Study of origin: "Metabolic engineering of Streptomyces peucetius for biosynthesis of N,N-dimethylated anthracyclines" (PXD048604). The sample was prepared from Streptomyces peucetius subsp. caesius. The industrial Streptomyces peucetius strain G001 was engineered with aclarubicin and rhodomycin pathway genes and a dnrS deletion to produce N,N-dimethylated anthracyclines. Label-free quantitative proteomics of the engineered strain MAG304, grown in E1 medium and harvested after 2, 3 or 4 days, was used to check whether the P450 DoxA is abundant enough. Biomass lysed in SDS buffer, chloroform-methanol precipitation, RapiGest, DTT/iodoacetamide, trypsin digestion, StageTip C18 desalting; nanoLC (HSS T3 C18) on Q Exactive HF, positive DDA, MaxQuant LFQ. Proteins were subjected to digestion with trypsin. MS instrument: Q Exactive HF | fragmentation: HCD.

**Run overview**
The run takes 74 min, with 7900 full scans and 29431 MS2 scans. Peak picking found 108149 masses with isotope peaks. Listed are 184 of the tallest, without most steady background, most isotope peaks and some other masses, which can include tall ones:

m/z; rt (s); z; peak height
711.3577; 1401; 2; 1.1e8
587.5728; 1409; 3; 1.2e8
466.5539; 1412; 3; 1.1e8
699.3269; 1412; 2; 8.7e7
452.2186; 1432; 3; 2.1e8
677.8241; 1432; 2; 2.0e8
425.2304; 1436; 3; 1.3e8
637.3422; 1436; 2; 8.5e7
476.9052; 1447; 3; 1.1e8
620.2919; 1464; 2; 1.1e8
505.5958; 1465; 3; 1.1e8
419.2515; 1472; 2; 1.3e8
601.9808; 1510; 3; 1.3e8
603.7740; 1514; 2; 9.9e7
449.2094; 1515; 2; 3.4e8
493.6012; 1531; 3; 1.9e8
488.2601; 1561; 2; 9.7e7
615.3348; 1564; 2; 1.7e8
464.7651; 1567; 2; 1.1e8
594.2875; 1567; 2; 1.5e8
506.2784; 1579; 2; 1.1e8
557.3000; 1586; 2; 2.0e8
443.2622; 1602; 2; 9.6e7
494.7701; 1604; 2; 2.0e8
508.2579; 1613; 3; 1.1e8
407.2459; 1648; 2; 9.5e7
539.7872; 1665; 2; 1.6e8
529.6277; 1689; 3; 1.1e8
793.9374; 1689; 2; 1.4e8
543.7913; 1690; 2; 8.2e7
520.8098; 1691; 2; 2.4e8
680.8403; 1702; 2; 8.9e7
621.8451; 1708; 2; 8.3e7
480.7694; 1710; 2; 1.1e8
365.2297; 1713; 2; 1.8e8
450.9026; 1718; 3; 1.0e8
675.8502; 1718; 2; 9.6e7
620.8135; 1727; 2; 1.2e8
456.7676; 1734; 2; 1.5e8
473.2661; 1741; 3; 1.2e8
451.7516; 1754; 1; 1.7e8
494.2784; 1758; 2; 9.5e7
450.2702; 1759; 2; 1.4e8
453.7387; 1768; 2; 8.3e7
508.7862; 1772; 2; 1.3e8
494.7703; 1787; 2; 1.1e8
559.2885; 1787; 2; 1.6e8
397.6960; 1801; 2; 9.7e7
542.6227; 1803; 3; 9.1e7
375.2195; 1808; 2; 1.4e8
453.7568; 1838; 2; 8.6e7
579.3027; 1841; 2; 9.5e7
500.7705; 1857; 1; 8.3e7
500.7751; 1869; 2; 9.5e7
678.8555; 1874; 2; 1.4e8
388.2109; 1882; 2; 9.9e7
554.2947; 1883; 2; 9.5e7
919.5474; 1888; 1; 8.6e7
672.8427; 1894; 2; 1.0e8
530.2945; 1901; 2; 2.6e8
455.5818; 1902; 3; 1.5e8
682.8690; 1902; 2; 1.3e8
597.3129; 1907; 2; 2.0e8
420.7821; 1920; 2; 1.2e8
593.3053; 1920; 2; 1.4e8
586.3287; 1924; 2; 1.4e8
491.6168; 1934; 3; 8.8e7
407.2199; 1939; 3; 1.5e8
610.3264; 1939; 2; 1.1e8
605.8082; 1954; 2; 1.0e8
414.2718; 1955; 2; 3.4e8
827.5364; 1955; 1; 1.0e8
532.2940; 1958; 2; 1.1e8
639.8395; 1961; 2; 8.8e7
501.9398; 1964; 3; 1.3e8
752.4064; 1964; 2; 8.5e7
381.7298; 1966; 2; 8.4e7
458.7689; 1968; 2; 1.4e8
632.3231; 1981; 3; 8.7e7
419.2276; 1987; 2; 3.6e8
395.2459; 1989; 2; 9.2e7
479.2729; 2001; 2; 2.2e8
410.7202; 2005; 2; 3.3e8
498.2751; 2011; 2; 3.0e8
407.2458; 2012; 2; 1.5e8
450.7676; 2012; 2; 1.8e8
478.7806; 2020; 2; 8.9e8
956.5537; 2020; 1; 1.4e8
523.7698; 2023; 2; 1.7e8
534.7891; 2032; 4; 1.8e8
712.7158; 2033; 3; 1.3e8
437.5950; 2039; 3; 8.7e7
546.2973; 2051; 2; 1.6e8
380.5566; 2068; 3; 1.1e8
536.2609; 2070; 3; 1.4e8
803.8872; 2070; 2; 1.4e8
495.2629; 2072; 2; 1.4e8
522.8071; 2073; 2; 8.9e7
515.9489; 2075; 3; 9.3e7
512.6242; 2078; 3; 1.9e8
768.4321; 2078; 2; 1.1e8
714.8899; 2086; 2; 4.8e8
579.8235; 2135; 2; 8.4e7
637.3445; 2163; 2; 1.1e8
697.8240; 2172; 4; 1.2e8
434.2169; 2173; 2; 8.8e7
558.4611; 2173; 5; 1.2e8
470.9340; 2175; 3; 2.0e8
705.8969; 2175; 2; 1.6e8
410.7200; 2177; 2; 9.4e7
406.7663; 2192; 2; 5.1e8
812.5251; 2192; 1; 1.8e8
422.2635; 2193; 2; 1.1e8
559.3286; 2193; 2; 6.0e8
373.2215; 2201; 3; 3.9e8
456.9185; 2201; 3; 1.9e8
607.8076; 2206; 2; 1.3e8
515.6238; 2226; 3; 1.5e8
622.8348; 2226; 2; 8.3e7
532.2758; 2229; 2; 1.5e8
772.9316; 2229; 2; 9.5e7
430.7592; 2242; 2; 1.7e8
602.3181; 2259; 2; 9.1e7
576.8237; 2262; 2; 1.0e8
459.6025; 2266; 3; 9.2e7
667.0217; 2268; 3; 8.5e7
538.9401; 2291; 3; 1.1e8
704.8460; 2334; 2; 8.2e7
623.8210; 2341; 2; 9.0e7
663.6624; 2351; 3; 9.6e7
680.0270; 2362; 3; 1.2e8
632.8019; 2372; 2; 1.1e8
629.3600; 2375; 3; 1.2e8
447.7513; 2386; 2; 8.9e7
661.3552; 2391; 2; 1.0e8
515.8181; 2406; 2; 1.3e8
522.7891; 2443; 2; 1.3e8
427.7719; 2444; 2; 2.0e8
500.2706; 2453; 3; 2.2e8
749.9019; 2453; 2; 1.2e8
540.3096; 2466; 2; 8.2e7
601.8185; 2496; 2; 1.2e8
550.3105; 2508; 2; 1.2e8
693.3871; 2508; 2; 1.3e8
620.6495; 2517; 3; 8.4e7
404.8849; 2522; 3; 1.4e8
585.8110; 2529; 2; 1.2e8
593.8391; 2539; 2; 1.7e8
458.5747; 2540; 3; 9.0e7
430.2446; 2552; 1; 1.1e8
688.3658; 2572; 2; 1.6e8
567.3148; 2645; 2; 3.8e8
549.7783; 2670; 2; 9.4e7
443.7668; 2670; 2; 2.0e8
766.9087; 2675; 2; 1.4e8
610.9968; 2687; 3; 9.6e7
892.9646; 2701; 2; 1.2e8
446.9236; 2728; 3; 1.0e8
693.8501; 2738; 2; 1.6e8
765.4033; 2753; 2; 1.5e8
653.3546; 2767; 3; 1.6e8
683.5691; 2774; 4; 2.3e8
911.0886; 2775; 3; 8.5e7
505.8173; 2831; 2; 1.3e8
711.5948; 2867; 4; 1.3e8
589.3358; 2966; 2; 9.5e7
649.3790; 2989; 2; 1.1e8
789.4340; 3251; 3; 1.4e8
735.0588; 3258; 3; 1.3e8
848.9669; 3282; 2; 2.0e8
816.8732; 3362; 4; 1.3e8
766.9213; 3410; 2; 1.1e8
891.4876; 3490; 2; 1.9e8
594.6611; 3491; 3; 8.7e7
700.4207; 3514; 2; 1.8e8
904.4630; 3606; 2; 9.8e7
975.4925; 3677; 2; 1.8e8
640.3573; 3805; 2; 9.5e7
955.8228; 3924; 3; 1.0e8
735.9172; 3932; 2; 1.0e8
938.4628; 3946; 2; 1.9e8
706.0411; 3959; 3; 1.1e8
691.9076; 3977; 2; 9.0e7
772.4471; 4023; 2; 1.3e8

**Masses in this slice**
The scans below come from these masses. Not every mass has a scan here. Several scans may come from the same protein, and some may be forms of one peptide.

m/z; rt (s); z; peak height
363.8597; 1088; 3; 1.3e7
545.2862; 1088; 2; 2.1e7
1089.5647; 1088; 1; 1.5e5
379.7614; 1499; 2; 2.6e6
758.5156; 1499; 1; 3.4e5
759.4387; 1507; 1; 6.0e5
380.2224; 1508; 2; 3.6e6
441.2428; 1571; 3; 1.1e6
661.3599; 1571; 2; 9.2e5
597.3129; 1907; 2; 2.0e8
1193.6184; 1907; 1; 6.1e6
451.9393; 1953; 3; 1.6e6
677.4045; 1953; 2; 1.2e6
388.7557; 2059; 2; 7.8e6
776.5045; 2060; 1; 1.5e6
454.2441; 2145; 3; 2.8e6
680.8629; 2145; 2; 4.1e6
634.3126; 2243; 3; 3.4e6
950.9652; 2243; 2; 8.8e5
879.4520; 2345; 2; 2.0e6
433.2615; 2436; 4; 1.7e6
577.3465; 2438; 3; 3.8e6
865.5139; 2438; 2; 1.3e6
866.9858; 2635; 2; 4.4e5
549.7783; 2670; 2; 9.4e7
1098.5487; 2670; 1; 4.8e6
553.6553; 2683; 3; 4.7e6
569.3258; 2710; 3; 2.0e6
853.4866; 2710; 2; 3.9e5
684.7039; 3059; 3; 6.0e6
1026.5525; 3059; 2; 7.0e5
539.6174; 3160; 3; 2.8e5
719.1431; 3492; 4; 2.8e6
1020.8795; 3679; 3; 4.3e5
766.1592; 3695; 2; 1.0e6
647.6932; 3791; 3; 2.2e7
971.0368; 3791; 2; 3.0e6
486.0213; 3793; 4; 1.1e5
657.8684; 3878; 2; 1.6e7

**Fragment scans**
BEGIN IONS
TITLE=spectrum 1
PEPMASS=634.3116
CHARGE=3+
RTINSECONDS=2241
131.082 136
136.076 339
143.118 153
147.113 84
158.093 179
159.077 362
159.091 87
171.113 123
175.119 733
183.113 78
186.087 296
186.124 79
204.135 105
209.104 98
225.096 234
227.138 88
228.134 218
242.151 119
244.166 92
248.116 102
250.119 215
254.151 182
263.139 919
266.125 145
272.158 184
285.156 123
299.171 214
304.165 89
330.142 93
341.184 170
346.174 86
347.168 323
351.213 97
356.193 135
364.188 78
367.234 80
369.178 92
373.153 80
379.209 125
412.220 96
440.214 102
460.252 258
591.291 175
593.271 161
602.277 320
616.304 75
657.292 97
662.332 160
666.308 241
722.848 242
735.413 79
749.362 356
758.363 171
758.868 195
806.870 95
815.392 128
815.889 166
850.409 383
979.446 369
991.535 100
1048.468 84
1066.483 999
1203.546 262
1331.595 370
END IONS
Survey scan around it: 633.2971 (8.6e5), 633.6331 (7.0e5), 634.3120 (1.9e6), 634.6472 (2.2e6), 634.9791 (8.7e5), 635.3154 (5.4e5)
Putative peptide: TGLNAIGAHSETSAMIGDR
Confidence: near certain
Other possibilities: none found
Assignments: 131.082 (a2), 143.118 (internal GL-CO), 158.093 (y1-NH3), 159.077 (b2), 171.113 (internal GL), 175.119 (y1), 186.087 (internal NA), 209.104 (internal AH), 228.134 (internal LN), 242.151 (internal AIG), 244.166 (a3), 254.151 (b3-H2O), 266.125 (internal GAH), 272.158 (b3), 285.156 (internal GLN), 299.171 (internal LNA), 330.142 (y3-NH3), 347.168 (y3), 356.193 (internal GLNA), 369.178 (b4-NH3), 379.209 (internal IGAH), 440.214 (b5-NH3), 460.252 (y4), 591.291 (y5), 593.271 (y11-H2O^2), 602.277 (y11^2), 657.292 (y13-H2O^2), 662.332 (y6), 666.308 (y13^2), 722.848 (y14^2), 749.362 (y7), 758.363 (y15^2), 758.868 (y15^2 isotope), 806.870 (y16-NH3^2), 815.392 (y16^2), 815.889 (y16^2 isotope), 850.409 (y8), 979.446 (y9), 1048.468 (y10-H2O), 1066.483 (y10), 1203.546 (y11), 1331.595 (y13)

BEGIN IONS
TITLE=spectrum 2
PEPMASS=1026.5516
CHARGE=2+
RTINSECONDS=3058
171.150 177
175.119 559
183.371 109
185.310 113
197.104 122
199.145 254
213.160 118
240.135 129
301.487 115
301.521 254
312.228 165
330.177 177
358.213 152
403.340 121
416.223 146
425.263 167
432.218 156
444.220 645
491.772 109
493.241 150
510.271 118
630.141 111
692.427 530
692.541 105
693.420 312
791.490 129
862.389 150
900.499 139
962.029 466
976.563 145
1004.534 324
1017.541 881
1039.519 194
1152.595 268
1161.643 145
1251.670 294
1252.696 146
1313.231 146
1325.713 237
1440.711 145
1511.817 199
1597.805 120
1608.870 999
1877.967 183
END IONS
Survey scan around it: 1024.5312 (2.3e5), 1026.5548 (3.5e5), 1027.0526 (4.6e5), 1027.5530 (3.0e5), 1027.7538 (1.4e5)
Putative peptide: ETGRPFLVLTNNSIYTAR
Confidence: very likely
Other possibilities: none found
Assignments: 175.119 (y1), 213.160 (internal LV), 330.177 (y3-NH3), 358.213 (internal PFL), 416.223 (a4), 444.220 (b4), 493.241 (y4-NH3), 510.271 (y4), 900.499 (b8), 962.029 (y17^2), 1017.541 (parent-H2O^2), 1039.519 (y9), 1152.595 (y10), 1251.670 (y11), 1511.817 (y13), 1608.870 (y14), 1877.967 (b17)

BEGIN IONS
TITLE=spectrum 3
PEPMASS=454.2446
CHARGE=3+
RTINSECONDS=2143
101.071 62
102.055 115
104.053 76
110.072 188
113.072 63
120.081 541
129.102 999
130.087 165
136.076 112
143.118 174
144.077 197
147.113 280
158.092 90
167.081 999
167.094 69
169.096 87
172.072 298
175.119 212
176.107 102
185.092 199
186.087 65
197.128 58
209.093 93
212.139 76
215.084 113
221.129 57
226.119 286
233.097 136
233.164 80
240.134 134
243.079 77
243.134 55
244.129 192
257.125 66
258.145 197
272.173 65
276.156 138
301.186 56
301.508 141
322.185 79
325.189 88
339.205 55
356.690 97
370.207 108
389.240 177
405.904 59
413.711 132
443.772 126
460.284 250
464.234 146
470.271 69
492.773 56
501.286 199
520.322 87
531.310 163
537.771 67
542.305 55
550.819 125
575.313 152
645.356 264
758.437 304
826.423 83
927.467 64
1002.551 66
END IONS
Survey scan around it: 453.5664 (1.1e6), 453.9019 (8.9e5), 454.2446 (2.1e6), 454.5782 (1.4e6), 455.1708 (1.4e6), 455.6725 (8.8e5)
Putative peptide: EMVDKINAALEK
Confidence: near certain
Other possibilities: none found
Assignments: 102.055 (a1), 104.053 (imm M), 129.102 (y1-H2O), 130.087 (y1-NH3), 147.113 (y1), 233.097 (a2), 243.079 (b2-H2O), 257.125 (internal NAA), 258.145 (y2-H2O), 276.156 (y2), 370.207 (internal INAA), 389.240 (y3), 443.772 (y8^2), 492.773 (y9-NH3^2), 501.286 (y9^2), 531.310 (y5), 542.305 (y10-NH3^2), 550.819 (y10^2), 645.356 (y6), 758.437 (y7)

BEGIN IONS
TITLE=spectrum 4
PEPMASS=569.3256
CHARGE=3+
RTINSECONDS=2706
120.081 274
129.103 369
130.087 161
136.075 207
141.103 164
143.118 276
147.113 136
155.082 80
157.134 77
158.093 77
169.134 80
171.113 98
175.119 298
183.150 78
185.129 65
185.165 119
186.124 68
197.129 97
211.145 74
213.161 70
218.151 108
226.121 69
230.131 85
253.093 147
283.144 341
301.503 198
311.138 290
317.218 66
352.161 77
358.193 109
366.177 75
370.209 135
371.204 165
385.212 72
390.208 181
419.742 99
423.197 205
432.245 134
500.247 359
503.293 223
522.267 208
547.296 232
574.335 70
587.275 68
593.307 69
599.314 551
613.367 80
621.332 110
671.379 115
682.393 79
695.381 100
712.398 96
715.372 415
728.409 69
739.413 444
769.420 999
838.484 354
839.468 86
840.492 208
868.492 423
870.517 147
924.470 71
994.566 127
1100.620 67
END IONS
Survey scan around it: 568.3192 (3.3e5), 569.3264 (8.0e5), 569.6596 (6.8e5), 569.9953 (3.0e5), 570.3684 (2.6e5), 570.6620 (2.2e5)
Putative peptide: RVDEVLGVVGLHDVAK
Confidence: near certain
Other possibilities: none found
Assignments: 120.081 (b2-NH3^2), 129.103 (y1-H2O), 130.087 (y1-NH3), 147.113 (y1), 185.165 (internal VL-CO), 213.161 (internal VL), 218.151 (y2), 253.093 (internal HD), 317.218 (y3), 352.161 (internal HDV), 366.177 (internal LHD), 370.209 (y7^2), 371.204 (b3), 385.212 (b7^2), 419.742 (y8^2), 423.197 (internal GLHD), 432.245 (y4), 500.247 (b4), 599.314 (b5), 682.393 (y6), 695.381 (b13^2), 712.398 (b6), 739.413 (y7), 769.420 (b7), 838.484 (y8), 840.492 (a8), 868.492 (b8), 994.566 (y10)
Likely also present: AVIAIHSTALGPALGGTR/3 at m/z 569.00, with 171.113 (b2), 175.119 (y1), 390.208 (y4), 503.293 (y5), 574.335 (y6), 671.379 (y7), 728.409 (y8)

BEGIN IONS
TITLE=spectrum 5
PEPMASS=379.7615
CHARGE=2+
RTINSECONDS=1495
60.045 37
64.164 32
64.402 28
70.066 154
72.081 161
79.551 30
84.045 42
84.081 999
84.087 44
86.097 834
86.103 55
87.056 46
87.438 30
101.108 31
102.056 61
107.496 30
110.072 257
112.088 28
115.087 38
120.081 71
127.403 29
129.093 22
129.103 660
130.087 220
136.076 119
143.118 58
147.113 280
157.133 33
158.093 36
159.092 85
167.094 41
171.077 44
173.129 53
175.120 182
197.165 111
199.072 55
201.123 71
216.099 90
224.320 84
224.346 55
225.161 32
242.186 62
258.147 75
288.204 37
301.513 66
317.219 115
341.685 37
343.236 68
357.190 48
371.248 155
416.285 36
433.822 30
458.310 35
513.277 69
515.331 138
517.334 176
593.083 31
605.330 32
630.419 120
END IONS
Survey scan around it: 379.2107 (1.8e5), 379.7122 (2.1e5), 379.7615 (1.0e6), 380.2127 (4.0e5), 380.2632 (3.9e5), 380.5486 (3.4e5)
Putative peptide: KITVGIK
Confidence: near certain
Other possibilities: none found
Assignments: 72.081 (imm V), 84.081 (imm K-NH3), 86.097 (imm L/I), 101.108 (a1), 129.103 (y1-H2O), 130.087 (y1-NH3), 147.113 (y1), 225.161 (b2-NH3), 242.186 (b2), 258.147 (internal TVG), 317.219 (y3), 343.236 (b3), 371.248 (parent-NH3^2), 416.285 (y4), 517.334 (y5), 630.419 (y6)

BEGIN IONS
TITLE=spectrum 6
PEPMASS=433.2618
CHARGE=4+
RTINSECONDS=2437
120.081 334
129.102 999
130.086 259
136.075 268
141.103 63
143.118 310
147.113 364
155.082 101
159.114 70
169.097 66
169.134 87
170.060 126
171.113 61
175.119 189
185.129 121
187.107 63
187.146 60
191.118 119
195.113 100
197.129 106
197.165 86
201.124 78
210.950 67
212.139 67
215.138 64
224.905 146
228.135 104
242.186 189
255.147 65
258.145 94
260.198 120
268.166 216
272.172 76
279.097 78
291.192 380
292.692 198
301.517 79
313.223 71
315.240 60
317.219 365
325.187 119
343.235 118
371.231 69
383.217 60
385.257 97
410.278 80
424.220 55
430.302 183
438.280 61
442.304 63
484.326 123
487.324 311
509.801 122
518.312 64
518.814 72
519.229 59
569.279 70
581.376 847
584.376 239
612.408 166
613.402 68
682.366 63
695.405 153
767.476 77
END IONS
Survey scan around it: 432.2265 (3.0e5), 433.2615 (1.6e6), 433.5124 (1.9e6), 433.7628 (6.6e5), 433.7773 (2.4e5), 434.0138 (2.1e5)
Against scan 5, the neutral mass is about 971.51 Da heavier. Shared peaks include scan 5's b2, b3, y1 and y3.
Putative peptide: KITVGIKYDQPGLGLK
Confidence: near certain
Other possibilities: none found
Assignments: 129.102 (y1-H2O), 130.086 (y1-NH3), 136.075 (imm Y), 147.113 (y1), 159.114 (y3^2), 228.135 (internal GLG), 242.186 (b2), 258.145 (internal TVG), 260.198 (y2), 268.166 (internal PGL), 292.692 (y6^2), 315.240 (a3), 317.219 (y3), 325.187 (internal PGLG), 343.235 (b3), 371.231 (internal ITVG), 430.302 (y4), 442.304 (b4), 487.324 (y5), 509.801 (b9^2), 584.376 (y6), 612.408 (b6), 695.405 (y7-NH3)
Likely also present: VSVPVLPR/2 at m/z 433.78, with 175.119 (y1), 187.107 (b2), 272.172 (y2), 385.257 (y3), 484.326 (y4), 581.376 (y5), 767.476 (y7)

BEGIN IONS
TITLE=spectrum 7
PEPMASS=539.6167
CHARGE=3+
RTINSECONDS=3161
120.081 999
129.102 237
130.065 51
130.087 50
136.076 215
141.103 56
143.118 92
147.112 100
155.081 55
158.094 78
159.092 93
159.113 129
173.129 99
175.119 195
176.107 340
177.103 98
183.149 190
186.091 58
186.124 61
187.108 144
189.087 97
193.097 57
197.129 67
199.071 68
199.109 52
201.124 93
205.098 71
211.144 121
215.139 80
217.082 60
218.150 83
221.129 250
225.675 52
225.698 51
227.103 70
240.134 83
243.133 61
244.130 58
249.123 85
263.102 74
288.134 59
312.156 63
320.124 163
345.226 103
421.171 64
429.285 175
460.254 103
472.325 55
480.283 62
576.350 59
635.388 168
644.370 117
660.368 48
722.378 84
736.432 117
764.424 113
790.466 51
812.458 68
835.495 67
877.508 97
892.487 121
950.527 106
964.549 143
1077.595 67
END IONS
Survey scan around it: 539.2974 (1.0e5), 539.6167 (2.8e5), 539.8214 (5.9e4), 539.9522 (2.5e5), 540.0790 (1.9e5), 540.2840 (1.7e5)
Putative peptide: FTGFDVDVAK(+57.02)YVAK
Confidence: likely
Other possibilities: none found
Assignments: 120.081 (imm F), 129.102 (y1-H2O), 130.087 (y1-NH3), 136.076 (imm Y), 147.112 (y1), 159.113 (y3^2), 201.124 (y2-NH3), 218.150 (y2), 221.129 (a2), 249.123 (b2), 288.134 (b3-H2O), 320.124 (internal GFD), 421.171 (internal TGFD), 480.283 (y4), 736.432 (y6), 835.495 (y7), 950.527 (y8)

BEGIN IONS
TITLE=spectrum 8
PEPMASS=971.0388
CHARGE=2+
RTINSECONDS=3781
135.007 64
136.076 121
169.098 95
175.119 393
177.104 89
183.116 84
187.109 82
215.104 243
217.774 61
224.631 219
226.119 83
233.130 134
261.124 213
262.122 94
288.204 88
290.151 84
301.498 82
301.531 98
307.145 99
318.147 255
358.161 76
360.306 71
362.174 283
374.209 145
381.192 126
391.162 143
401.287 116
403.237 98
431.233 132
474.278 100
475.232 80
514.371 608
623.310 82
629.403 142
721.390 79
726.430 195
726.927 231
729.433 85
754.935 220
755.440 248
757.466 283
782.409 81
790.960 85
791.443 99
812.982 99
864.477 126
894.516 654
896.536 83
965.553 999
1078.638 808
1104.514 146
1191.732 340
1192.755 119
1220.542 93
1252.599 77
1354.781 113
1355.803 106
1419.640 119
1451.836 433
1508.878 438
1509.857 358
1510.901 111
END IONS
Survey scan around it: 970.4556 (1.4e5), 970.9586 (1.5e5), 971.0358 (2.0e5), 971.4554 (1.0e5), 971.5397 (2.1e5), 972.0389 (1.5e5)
Putative peptide: VDFAGPYLLAHQDLLIR
Confidence: near certain
Other possibilities: none found
Assignments: 136.076 (imm Y), 175.119 (y1), 187.109 (a2), 215.104 (b2), 226.119 (internal AGP), 233.130 (internal PY-CO), 261.124 (internal PY), 288.204 (y2), 318.147 (internal GPY), 362.174 (b3), 374.209 (internal PYL), 391.162 (internal DFAG), 401.287 (y3), 431.233 (internal GPYL), 474.278 (y8-H2O^2), 514.371 (y4), 629.403 (y5), 726.430 (y12^2), 726.927 (y12^2 isotope), 754.935 (y13^2), 755.440 (y13^2 isotope), 757.466 (y6), 894.516 (y7), 965.553 (y8), 1078.638 (y9), 1191.732 (y10), 1354.781 (y11), 1451.836 (y12), 1508.878 (y13)

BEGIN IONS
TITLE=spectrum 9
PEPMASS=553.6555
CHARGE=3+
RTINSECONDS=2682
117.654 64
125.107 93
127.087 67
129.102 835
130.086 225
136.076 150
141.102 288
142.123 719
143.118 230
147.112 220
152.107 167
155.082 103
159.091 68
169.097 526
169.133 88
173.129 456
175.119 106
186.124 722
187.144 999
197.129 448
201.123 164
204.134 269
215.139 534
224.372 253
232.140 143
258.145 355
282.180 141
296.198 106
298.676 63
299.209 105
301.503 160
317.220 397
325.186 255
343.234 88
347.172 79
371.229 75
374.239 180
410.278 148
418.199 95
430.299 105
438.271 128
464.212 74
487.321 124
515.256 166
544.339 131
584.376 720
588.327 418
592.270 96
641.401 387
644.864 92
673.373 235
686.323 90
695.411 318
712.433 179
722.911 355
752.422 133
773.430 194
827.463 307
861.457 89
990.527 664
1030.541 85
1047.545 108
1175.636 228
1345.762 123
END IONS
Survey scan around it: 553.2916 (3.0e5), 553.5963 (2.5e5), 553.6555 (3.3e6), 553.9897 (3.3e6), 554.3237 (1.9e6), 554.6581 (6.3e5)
Against scan 6, the neutral mass is about 71.07 Da lighter. Shared peaks include scan 6's y1, y3, y4, y5 and y6. Moved by the same mass: scan 6's b4 to 371.229.
Putative peptide: ITVGIK(+57.02)YDQPGLGLK
Confidence: likely
Other possibilities: none found
Assignments: 127.087 (internal PG-CO), 129.102 (y1-H2O), 130.086 (y1-NH3), 136.076 (imm Y), 147.112 (y1), 155.082 (internal PG), 173.129 (internal TV-CO), 187.144 (a2), 197.129 (b2-H2O), 201.123 (internal TV), 215.139 (b2), 258.145 (internal TVG), 296.198 (b3-H2O), 299.209 (y3-H2O), 317.220 (y3), 325.186 (internal PGLG), 343.234 (a4), 371.229 (b4), 430.299 (y4), 438.271 (internal PGLGL), 464.212 (internal K(+57.02)YD), 487.321 (y5), 584.376 (y6), 588.327 (y10^2), 592.270 (internal K(+57.02)YDQ), 644.864 (y11^2), 673.373 (y12^2), 695.411 (y7-NH3), 712.433 (y7), 722.911 (y13^2), 773.430 (y14^2), 827.463 (y8), 990.527 (y9), 1175.636 (y10), 1345.762 (y12)

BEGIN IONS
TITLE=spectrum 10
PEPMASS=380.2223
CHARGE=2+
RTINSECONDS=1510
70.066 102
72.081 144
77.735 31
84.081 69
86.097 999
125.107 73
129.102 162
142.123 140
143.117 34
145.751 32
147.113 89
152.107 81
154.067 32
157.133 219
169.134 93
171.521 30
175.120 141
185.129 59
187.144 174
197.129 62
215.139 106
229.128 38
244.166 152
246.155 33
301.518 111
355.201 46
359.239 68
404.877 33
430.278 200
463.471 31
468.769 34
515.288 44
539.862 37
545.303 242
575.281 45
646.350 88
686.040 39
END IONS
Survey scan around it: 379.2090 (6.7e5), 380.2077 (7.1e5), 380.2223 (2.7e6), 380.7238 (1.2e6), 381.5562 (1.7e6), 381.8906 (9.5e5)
Putative peptide: LTDALAR
Confidence: near certain
Other possibilities: none found
Assignments: 86.097 (imm L/I), 157.133 (internal AL-CO), 175.120 (y1), 185.129 (internal AL), 187.144 (a2), 197.129 (b2-H2O), 215.139 (b2), 229.128 (y2-NH3), 246.155 (y2), 359.239 (y3), 430.278 (y4), 545.303 (y5), 646.350 (y6)

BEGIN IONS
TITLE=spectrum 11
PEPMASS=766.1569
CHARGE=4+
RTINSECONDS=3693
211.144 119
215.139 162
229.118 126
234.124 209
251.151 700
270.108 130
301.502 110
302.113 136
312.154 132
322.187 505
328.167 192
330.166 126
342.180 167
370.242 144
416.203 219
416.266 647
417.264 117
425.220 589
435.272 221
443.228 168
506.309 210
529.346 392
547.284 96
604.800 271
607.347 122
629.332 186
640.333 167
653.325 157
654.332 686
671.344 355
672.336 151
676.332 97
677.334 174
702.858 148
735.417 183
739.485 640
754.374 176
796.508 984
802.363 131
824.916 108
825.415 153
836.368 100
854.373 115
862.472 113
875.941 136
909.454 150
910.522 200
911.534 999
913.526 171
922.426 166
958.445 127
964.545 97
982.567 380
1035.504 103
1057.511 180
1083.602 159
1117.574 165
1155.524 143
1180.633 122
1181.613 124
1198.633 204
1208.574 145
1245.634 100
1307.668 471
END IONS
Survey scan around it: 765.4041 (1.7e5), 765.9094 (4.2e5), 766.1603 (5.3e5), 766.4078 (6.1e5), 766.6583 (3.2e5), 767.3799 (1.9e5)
Putative peptide: IHALATGAKDDDVPPFTLDTADGPLLGALR isolated at M+1
Confidence: near certain
Other possibilities: none found
Assignments: 211.144 (internal PL), 215.139 (internal TL), 229.118 (internal LD), 251.151 (b2), 270.108 (internal DGP), 312.154 (internal DVP), 322.187 (b3), 330.166 (internal TLD), 342.180 (internal PPF), 370.242 (y7^2), 416.266 (y4), 417.264 (b4-H2O), 435.272 (b4), 443.228 (internal PPFT), 506.309 (b5), 529.346 (y5), 547.284 (b11^2), 604.800 (b12^2), 607.347 (b6), 654.332 (b13^2), 671.344 (internal PPFTLD), 702.858 (b14^2), 735.417 (b8), 739.485 (y7), 796.508 (y8), 824.916 (b16^2), 825.415 (b16^2 isotope), 911.534 (y9), 964.545 (y10-H2O), 982.567 (y10), 1083.602 (y11), 1180.633 (y12-H2O), 1181.613 (y12-NH3), 1198.633 (y12), 1208.574 (b12), 1307.668 (b13)

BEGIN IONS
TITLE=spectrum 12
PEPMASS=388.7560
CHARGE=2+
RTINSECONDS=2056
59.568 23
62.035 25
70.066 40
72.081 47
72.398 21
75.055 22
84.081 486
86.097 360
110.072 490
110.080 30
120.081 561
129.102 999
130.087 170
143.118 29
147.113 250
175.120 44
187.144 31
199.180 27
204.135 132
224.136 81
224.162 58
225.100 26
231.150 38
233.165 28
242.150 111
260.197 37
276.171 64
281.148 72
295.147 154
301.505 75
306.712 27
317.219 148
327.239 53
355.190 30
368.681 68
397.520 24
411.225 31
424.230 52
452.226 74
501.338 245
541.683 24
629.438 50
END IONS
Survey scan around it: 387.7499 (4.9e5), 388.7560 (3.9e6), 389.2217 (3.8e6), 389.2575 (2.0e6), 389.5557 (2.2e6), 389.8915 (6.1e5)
Putative peptide: FKLAGLK
Confidence: near certain
Other possibilities: none found
Assignments: 84.081 (imm K-NH3), 86.097 (imm L/I), 120.081 (imm F), 129.102 (y1-H2O), 130.087 (y1-NH3), 147.113 (y1), 242.150 (internal LAG), 260.197 (y2), 276.171 (b2), 317.219 (y3), 501.338 (y5), 629.438 (y6)

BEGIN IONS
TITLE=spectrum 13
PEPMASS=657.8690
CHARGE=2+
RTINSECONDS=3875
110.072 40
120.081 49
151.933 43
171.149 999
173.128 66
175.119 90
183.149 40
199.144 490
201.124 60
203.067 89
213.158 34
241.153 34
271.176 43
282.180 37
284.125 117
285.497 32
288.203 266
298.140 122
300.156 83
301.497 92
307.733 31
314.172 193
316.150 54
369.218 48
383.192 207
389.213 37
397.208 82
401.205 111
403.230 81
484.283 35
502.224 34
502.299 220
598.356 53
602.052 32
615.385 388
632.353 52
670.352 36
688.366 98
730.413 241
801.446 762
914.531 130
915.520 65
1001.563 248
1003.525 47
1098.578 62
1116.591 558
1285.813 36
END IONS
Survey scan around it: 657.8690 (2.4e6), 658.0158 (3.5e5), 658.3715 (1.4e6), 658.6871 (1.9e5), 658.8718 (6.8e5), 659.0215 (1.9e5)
Putative peptide: VVDSIADLVDRI
Confidence: near certain
Other possibilities: none found
Assignments: 171.149 (a2), 173.128 (internal SI-CO), 199.144 (b2), 201.124 (internal SI), 203.067 (internal DS), 271.176 (y2-NH3), 288.203 (y2), 298.140 (internal DSI-H2O), 300.156 (internal IAD), 314.172 (b3), 316.150 (internal DSI), 383.192 (b4-H2O), 401.205 (b4), 403.230 (y3), 484.283 (y4-H2O), 502.299 (y4), 598.356 (y5-NH3), 615.385 (y5), 730.413 (y6), 801.446 (y7), 914.531 (y8), 1001.563 (y9), 1098.578 (y10-H2O), 1116.591 (y10)

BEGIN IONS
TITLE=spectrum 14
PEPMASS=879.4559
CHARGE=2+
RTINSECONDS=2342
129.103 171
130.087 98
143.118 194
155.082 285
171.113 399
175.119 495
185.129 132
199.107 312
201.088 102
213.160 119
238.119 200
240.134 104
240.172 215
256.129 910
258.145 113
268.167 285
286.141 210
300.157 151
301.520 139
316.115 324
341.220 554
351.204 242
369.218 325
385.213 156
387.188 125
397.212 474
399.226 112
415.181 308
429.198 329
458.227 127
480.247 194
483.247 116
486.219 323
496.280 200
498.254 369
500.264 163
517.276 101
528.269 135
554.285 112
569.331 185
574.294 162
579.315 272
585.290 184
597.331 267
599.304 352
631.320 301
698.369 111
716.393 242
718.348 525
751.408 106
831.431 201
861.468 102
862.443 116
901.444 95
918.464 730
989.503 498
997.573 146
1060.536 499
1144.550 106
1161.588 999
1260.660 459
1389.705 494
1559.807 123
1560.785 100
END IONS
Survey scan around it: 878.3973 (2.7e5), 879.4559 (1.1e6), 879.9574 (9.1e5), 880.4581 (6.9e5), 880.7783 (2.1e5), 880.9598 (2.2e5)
Putative peptide: TPGIEVTAASLSGGNQQK
Confidence: near certain
Other possibilities: none found
Assignments: 129.103 (y1-H2O), 130.087 (y1-NH3), 155.082 (internal PG), 171.113 (a2), 199.107 (b2), 238.119 (b3-H2O), 256.129 (b3), 258.145 (y2-NH3), 268.167 (internal PGI), 300.157 (internal GIE), 341.220 (a4), 351.204 (b4-H2O), 369.218 (b4), 397.212 (internal PGIE), 399.226 (internal GIEV), 480.247 (b5-H2O), 496.280 (internal PGIEV), 498.254 (b5), 517.276 (y4), 569.331 (a6), 574.294 (y5), 579.315 (b6-H2O), 597.331 (b6), 631.320 (y6), 698.369 (b7), 718.348 (y7), 751.408 (b8-H2O), 831.431 (y8), 901.444 (y9-NH3), 918.464 (y9), 989.503 (y10), 1060.536 (y11), 1144.550 (y12-NH3), 1161.588 (y12), 1260.660 (y13), 1389.705 (y14), 1559.807 (y16)

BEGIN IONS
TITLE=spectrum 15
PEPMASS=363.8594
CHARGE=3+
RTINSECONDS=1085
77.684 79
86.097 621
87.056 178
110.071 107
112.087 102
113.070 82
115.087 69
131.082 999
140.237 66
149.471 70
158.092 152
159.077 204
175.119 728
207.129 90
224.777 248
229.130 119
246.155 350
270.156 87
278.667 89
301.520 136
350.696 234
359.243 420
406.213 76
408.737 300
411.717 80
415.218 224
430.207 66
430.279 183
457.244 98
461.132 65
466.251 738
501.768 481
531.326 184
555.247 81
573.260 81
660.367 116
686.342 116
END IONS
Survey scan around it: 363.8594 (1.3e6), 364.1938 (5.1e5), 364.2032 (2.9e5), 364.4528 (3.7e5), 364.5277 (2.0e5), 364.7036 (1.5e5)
Putative peptide: SADRETALAR
Confidence: near certain
Other possibilities: none found
Assignments: 86.097 (imm L/I), 112.087 (imm R-NH3), 131.082 (a2), 158.092 (y1-NH3), 159.077 (b2), 175.119 (y1), 207.129 (y4-NH3^2), 229.130 (y2-NH3), 246.155 (y2), 359.243 (y3), 408.737 (y7^2), 415.218 (internal ETAL), 430.207 (b4), 430.279 (y4), 457.244 (y8-H2O^2), 466.251 (y8^2), 501.768 (y9^2), 531.326 (y5), 660.367 (y6)

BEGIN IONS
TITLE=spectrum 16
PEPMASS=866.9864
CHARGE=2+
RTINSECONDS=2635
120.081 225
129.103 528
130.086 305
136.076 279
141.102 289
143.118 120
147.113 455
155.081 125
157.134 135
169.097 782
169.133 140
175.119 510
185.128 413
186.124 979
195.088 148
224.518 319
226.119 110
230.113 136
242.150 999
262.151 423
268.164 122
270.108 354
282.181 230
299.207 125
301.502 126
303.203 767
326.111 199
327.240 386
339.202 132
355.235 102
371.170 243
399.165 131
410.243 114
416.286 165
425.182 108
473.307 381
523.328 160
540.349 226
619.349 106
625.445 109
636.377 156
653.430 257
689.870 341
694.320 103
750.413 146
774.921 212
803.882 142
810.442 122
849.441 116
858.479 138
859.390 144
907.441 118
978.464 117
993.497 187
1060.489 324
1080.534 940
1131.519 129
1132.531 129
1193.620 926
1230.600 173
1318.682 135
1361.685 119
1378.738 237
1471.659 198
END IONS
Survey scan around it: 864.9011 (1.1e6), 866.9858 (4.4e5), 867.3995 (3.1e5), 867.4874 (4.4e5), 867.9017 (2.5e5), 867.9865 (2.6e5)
Putative peptide: LAGLK(+57.02)LSNENYGIGVK
Confidence: very likely
Other possibilities: none found
Assignments: 129.103 (y1-H2O), 130.086 (y1-NH3), 136.076 (imm Y), 147.113 (y1), 157.134 (a2), 185.128 (b2), 242.150 (b3), 299.207 (internal LK(+57.02)), 303.203 (y3), 327.240 (a4), 355.235 (b4), 416.286 (y4), 473.307 (y5), 523.328 (b5-NH3), 540.349 (b5), 619.349 (y6-NH3), 636.377 (y6), 653.430 (b6), 689.870 (y12^2), 750.413 (y7), 774.921 (y14^2), 810.442 (y15^2), 858.479 (parent-NH3^2), 993.497 (y9), 1080.534 (y10), 1193.620 (y11), 1361.685 (y12-NH3), 1378.738 (y12)

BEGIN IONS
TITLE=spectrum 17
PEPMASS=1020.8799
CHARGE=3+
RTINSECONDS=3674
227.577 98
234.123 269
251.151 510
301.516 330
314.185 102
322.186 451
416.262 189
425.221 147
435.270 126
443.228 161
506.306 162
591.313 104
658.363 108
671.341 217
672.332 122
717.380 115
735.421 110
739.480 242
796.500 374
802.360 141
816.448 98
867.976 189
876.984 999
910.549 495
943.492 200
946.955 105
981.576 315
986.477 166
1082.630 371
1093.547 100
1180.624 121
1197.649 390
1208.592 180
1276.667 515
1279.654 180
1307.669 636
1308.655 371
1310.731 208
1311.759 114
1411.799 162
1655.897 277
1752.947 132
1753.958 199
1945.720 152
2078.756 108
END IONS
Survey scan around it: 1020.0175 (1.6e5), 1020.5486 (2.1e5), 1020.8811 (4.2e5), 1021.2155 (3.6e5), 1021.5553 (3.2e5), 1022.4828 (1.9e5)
Putative peptide: IHALATGAKDDDVPPFTLDTADGPLLGALR
Confidence: very likely
Other possibilities: none found
Assignments: 251.151 (b2), 322.186 (b3), 416.262 (y4), 435.270 (b4), 443.228 (internal PPFT), 506.306 (b5), 591.313 (y12-NH3^2), 671.341 (internal PPFTLD), 735.421 (b8), 739.480 (y7), 796.500 (y8), 1093.547 (b11), 1180.624 (y12-H2O), 1208.592 (b12), 1279.654 (a13), 1307.669 (b13), 1753.958 (y17)

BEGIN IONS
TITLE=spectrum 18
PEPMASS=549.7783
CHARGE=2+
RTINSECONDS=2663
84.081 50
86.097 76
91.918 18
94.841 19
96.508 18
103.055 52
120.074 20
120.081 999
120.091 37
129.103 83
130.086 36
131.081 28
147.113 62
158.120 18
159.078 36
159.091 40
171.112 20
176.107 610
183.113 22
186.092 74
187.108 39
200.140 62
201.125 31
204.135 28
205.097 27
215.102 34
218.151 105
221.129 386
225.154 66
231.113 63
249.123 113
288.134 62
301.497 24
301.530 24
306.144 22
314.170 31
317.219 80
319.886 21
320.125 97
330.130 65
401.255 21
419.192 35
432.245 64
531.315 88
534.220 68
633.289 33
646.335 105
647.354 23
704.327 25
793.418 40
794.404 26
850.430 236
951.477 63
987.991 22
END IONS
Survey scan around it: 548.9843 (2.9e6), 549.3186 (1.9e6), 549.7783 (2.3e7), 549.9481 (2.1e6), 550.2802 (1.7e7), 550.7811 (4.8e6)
Putative peptide: FTGFDVDVAK
Confidence: near certain
Other possibilities: none found
Assignments: 84.081 (imm K-NH3), 120.081 (imm F), 129.103 (y1-H2O), 130.086 (y1-NH3), 131.081 (internal TG-CO), 147.113 (y1), 159.078 (internal TG), 171.112 (internal VA), 187.108 (internal DV-CO), 200.140 (y2-H2O), 201.125 (y2-NH3), 205.097 (internal GF), 215.102 (internal DV), 218.151 (y2), 221.129 (a2), 231.113 (b2-H2O), 249.123 (b2), 288.134 (b3-H2O), 306.144 (b3), 314.170 (internal VDV), 317.219 (y3), 320.125 (internal GFD), 330.130 (internal DVD), 419.192 (internal GFDV), 432.245 (y4), 531.315 (y5), 646.335 (y6), 850.430 (y8), 951.477 (y9)

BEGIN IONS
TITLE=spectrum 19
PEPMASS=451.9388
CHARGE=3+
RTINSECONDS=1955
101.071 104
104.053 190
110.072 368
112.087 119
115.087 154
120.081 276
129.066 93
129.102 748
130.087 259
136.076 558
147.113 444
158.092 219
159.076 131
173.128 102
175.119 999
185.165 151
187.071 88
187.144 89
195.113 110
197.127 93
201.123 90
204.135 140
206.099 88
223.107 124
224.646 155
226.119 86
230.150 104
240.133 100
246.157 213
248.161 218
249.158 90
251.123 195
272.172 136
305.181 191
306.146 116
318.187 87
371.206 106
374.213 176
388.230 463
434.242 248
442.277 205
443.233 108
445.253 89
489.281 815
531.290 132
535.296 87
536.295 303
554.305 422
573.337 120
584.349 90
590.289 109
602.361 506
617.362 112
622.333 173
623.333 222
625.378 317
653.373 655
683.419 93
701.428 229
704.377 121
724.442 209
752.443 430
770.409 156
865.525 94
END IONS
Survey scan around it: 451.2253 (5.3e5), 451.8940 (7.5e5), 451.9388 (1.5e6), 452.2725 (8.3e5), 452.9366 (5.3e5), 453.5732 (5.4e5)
Putative peptide: RPGAATVVLTGGVR
Confidence: very likely
Other possibilities: none found
Assignments: 101.071 (internal GA-CO), 112.087 (imm R-NH3), 129.066 (internal GA), 158.092 (y1-NH3), 159.076 (internal TG), 173.128 (internal TV-CO), 175.119 (y1), 201.123 (internal TV), 226.119 (internal PGA), 318.187 (b7-H2O^2), 371.206 (y4-NH3), 388.230 (y4), 489.281 (y5), 536.295 (b6-H2O), 554.305 (b6), 584.349 (y6-H2O), 602.361 (y6), 625.378 (a7), 653.373 (b7), 683.419 (y7-H2O), 701.428 (y7), 724.442 (a8), 752.443 (b8), 865.525 (b9)

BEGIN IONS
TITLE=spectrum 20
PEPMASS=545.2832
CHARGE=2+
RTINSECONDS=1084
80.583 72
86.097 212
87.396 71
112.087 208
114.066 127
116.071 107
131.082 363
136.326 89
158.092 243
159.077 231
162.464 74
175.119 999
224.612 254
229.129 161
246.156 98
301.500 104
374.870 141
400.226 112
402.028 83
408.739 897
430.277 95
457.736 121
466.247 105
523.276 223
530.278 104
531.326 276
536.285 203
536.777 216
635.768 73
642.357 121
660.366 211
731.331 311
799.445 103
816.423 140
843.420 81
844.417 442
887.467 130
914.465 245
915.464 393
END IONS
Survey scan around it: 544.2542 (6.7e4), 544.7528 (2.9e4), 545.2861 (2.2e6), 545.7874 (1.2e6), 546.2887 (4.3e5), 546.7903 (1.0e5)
Same neutral mass as scan 15, at another charge and at about the same time. The peaks in common include scan 15's b2, y1, y2, y4, y5, y6, y7^2 and y8^2.
Putative peptide: SADRETALAR
Confidence: very likely
Other possibilities: none found
Assignments: 86.097 (imm L/I), 112.087 (imm R-NH3), 131.082 (a2), 158.092 (y1-NH3), 159.077 (b2), 175.119 (y1), 229.129 (y2-NH3), 246.156 (y2), 400.226 (y7-NH3^2), 408.739 (y7^2), 430.277 (y4), 457.736 (y8-NH3^2), 466.247 (y8^2), 531.326 (y5), 536.285 (parent-H2O^2), 536.777 (parent-NH3^2), 642.357 (y6-H2O), 660.366 (y6), 731.331 (b7), 799.445 (y7-NH3), 816.423 (a8), 844.417 (b8), 914.465 (y8-NH3), 915.464 (b9)

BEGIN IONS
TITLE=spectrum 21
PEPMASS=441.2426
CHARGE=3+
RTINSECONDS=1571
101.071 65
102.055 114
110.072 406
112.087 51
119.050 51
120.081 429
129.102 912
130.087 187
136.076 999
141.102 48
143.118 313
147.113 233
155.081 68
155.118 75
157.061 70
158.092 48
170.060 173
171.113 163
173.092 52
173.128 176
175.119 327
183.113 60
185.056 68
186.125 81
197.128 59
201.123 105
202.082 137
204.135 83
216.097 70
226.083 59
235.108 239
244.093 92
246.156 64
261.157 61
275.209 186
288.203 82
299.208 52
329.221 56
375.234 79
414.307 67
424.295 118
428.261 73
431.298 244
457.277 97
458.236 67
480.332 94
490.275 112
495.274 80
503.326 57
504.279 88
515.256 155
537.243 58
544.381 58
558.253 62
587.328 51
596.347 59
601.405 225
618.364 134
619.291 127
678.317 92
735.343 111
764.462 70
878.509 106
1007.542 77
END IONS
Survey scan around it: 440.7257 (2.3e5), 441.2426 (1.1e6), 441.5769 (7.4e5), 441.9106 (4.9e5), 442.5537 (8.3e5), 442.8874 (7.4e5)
Putative peptide: LSNENYGIGVKK
Confidence: near certain
Other possibilities: none found
Assignments: 102.055 (imm E), 129.102 (y1-H2O), 130.087 (y1-NH3), 136.076 (imm Y), 147.113 (y1), 173.128 (a2), 183.113 (b2-H2O), 201.123 (b2), 275.209 (y2), 431.298 (y4), 495.274 (y9-H2O^2), 504.279 (y9^2), 544.381 (y5), 558.253 (b5), 601.405 (y6), 764.462 (y7), 878.509 (y8), 1007.542 (y9)

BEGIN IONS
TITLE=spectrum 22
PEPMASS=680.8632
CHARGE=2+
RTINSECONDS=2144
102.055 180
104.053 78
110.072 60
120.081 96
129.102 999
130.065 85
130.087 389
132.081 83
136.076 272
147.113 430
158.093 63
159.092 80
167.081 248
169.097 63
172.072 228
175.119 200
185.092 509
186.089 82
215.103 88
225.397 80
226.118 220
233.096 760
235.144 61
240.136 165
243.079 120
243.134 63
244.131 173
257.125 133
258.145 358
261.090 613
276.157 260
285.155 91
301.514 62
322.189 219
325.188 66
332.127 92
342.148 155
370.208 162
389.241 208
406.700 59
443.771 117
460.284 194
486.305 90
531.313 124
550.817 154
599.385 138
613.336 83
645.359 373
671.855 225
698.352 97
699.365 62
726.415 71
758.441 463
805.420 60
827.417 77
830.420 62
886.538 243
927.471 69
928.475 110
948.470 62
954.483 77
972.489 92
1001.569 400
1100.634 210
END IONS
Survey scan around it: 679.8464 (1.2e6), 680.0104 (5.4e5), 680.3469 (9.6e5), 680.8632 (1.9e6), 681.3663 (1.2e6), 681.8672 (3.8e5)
The same neutral mass as scan 3, in a different charge state and at about the same time. Shared peaks include that scan's y1, y2, y3, y5, y6, y7, y8^2 and y10^2.
Putative peptide: EMVDKINAALEK
Confidence: near certain
Other possibilities: none found
Assignments: 102.055 (a1), 104.053 (imm M), 129.102 (y1-H2O), 130.087 (y1-NH3), 147.113 (y1), 158.093 (internal NA-CO), 186.089 (internal NA), 215.103 (internal VD), 233.096 (a2), 243.079 (b2-H2O), 243.134 (internal LE), 244.131 (internal DK), 257.125 (internal NAA), 258.145 (y2-H2O), 261.090 (b2), 276.157 (y2), 342.148 (b3-H2O), 370.208 (internal INAA), 389.241 (y3), 406.700 (b7-H2O^2), 443.771 (y8^2), 460.284 (y4), 531.313 (y5), 550.817 (y10^2), 645.359 (y6), 671.855 (parent-H2O^2), 698.352 (b6-H2O), 758.441 (y7), 830.420 (b7), 886.538 (y8), 954.483 (b9-H2O), 972.489 (b9), 1001.569 (y9), 1100.634 (y10)

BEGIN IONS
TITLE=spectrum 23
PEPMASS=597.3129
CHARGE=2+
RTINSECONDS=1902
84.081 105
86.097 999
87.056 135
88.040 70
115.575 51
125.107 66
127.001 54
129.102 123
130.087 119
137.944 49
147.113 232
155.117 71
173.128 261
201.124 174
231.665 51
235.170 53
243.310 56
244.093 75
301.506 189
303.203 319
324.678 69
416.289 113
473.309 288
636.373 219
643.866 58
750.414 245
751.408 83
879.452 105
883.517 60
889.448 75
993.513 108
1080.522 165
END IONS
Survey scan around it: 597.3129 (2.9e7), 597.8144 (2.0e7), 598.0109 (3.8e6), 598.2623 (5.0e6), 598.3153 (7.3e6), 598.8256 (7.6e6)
Compared with scan 21, the neutral mass is about 128.09 Da lighter. Shared peaks include that scan's b2 and y1. Shifted by that mass: scan 21's y4 to 303.203 (y3 here), y5 to 416.289 (y4 here), y6 to 473.309 (y5 here), y7 to 636.373 (y6 here), y8 to 750.414 (y7 here).
Putative peptide: LSNENYGIGVK
Confidence: near certain
Other possibilities: none found
Assignments: 84.081 (imm K-NH3), 86.097 (imm L/I), 87.056 (imm N), 129.102 (y1-H2O), 130.087 (y1-NH3), 147.113 (y1), 173.128 (a2), 201.124 (b2), 244.093 (internal NE), 303.203 (y3), 416.289 (y4), 473.309 (y5), 636.373 (y6), 750.414 (y7), 879.452 (y8), 1080.522 (y10)

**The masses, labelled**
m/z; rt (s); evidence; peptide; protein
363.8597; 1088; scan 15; SADRETALAR; Glutamate ABC transporter substrate-binding protein (A0ABY6ICR7)
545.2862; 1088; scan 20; SADRETALAR; Glutamate ABC transporter substrate-binding protein (A0ABY6ICR7)
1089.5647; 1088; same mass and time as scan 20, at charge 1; SADRETALAR; Glutamate ABC transporter substrate-binding protein (A0ABY6ICR7)
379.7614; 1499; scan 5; KITVGIK; Glutamate ABC transporter substrate-binding protein (A0ABY6ICR7)
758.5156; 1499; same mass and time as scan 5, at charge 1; KITVGIK; Glutamate ABC transporter substrate-binding protein (A0ABY6ICR7)
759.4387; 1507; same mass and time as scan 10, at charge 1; LTDALAR; -
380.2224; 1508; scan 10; LTDALAR; -
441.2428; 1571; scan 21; LSNENYGIGVKK; Glutamate ABC transporter substrate-binding protein (A0ABY6ICR7)
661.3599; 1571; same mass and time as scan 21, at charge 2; LSNENYGIGVKK; Glutamate ABC transporter substrate-binding protein (A0ABY6ICR7)
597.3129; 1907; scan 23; LSNENYGIGVK; Glutamate ABC transporter substrate-binding protein (A0ABY6ICR7)
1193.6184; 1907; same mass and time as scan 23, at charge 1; LSNENYGIGVK; Glutamate ABC transporter substrate-binding protein (A0ABY6ICR7)
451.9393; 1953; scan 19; RPGAATVVLTGGVR; -
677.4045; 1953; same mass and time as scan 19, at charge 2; RPGAATVVLTGGVR; -
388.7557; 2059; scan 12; FKLAGLK; Glutamate ABC transporter substrate-binding protein (A0ABY6ICR7)
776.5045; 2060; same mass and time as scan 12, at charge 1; FKLAGLK; Glutamate ABC transporter substrate-binding protein (A0ABY6ICR7)
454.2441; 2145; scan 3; EMVDKINAALEK; Glutamate ABC transporter substrate-binding protein (A0ABY6ICR7)
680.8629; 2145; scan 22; EMVDKINAALEK; Glutamate ABC transporter substrate-binding protein (A0ABY6ICR7)
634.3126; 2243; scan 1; TGLNAIGAHSETSAMIGDR; HAD-IIA family hydrolase (A0ABY6I5M6)
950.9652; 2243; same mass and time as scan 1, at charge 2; TGLNAIGAHSETSAMIGDR; HAD-IIA family hydrolase (A0ABY6I5M6)
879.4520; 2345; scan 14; TPGIEVTAASLSGGNQQK; ABC transporter ATP-binding protein (A0ABY6IAH8)
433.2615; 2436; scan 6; KITVGIKYDQPGLGLK; Glutamate ABC transporter substrate-binding protein (A0ABY6ICR7)
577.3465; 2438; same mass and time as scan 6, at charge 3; KITVGIKYDQPGLGLK; Glutamate ABC transporter substrate-binding protein (A0ABY6ICR7)
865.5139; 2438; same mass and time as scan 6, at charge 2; KITVGIKYDQPGLGLK; Glutamate ABC transporter substrate-binding protein (A0ABY6ICR7)
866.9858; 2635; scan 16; LAGLK(+57.02)LSNENYGIGVK; Glutamate ABC transporter substrate-binding protein (A0ABY6ICR7)
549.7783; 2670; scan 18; FTGFDVDVAK; Glutamate ABC transporter substrate-binding protein (A0ABY6ICR7)
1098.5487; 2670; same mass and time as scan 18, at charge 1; FTGFDVDVAK; Glutamate ABC transporter substrate-binding protein (A0ABY6ICR7)
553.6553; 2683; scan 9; ITVGIK(+57.02)YDQPGLGLK (uncertain); Glutamate ABC transporter substrate-binding protein (A0ABY6ICR7), if the peptide is right
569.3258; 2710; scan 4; RVDEVLGVVGLHDVAK; -
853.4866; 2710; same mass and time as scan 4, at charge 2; RVDEVLGVVGLHDVAK; -
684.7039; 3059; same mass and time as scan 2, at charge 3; ETGRPFLVLTNNSIYTAR; HAD-IIA family hydrolase (A0ABY6I5M6)
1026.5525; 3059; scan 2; ETGRPFLVLTNNSIYTAR; HAD-IIA family hydrolase (A0ABY6I5M6)
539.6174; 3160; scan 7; FTGFDVDVAK(+57.02)YVAK (uncertain); Glutamate ABC transporter substrate-binding protein (A0ABY6ICR7), if the peptide is right
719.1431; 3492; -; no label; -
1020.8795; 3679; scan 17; IHALATGAKDDDVPPFTLDTADGPLLGALR; -
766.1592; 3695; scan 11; IHALATGAKDDDVPPFTLDTADGPLLGALR isolated at M+1; -
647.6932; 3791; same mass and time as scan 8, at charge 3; VDFAGPYLLAHQDLLIR; Glutamate ABC transporter substrate-binding protein (A0ABY6ICR7)
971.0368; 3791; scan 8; VDFAGPYLLAHQDLLIR; Glutamate ABC transporter substrate-binding protein (A0ABY6ICR7)
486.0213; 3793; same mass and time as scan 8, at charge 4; VDFAGPYLLAHQDLLIR; Glutamate ABC transporter substrate-binding protein (A0ABY6ICR7)
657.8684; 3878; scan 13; VVDSIADLVDRI; HAD-IIA family hydrolase (A0ABY6I5M6)

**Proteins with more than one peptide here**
- Scans 1, 2 and 13: 3 peptides of HAD-IIA family hydrolase (OGH68_12920, A0ABY6I5M6). These scans cover residues 37-54, 192-210 and 248-259 of its 259 residues.
- Scans 3, 5, 6, 8, 12, 15, 16, 18, 20, 21, 22 and 23: 10 peptides of Glutamate ABC transporter substrate-binding protein (OGH68_27325, A0ABY6ICR7). These scans cover residues 40-55, 61-70, 90-99, 119-135, 214-232 and 236-247 of its 280 residues. Scans 7 and 9 may belong here too.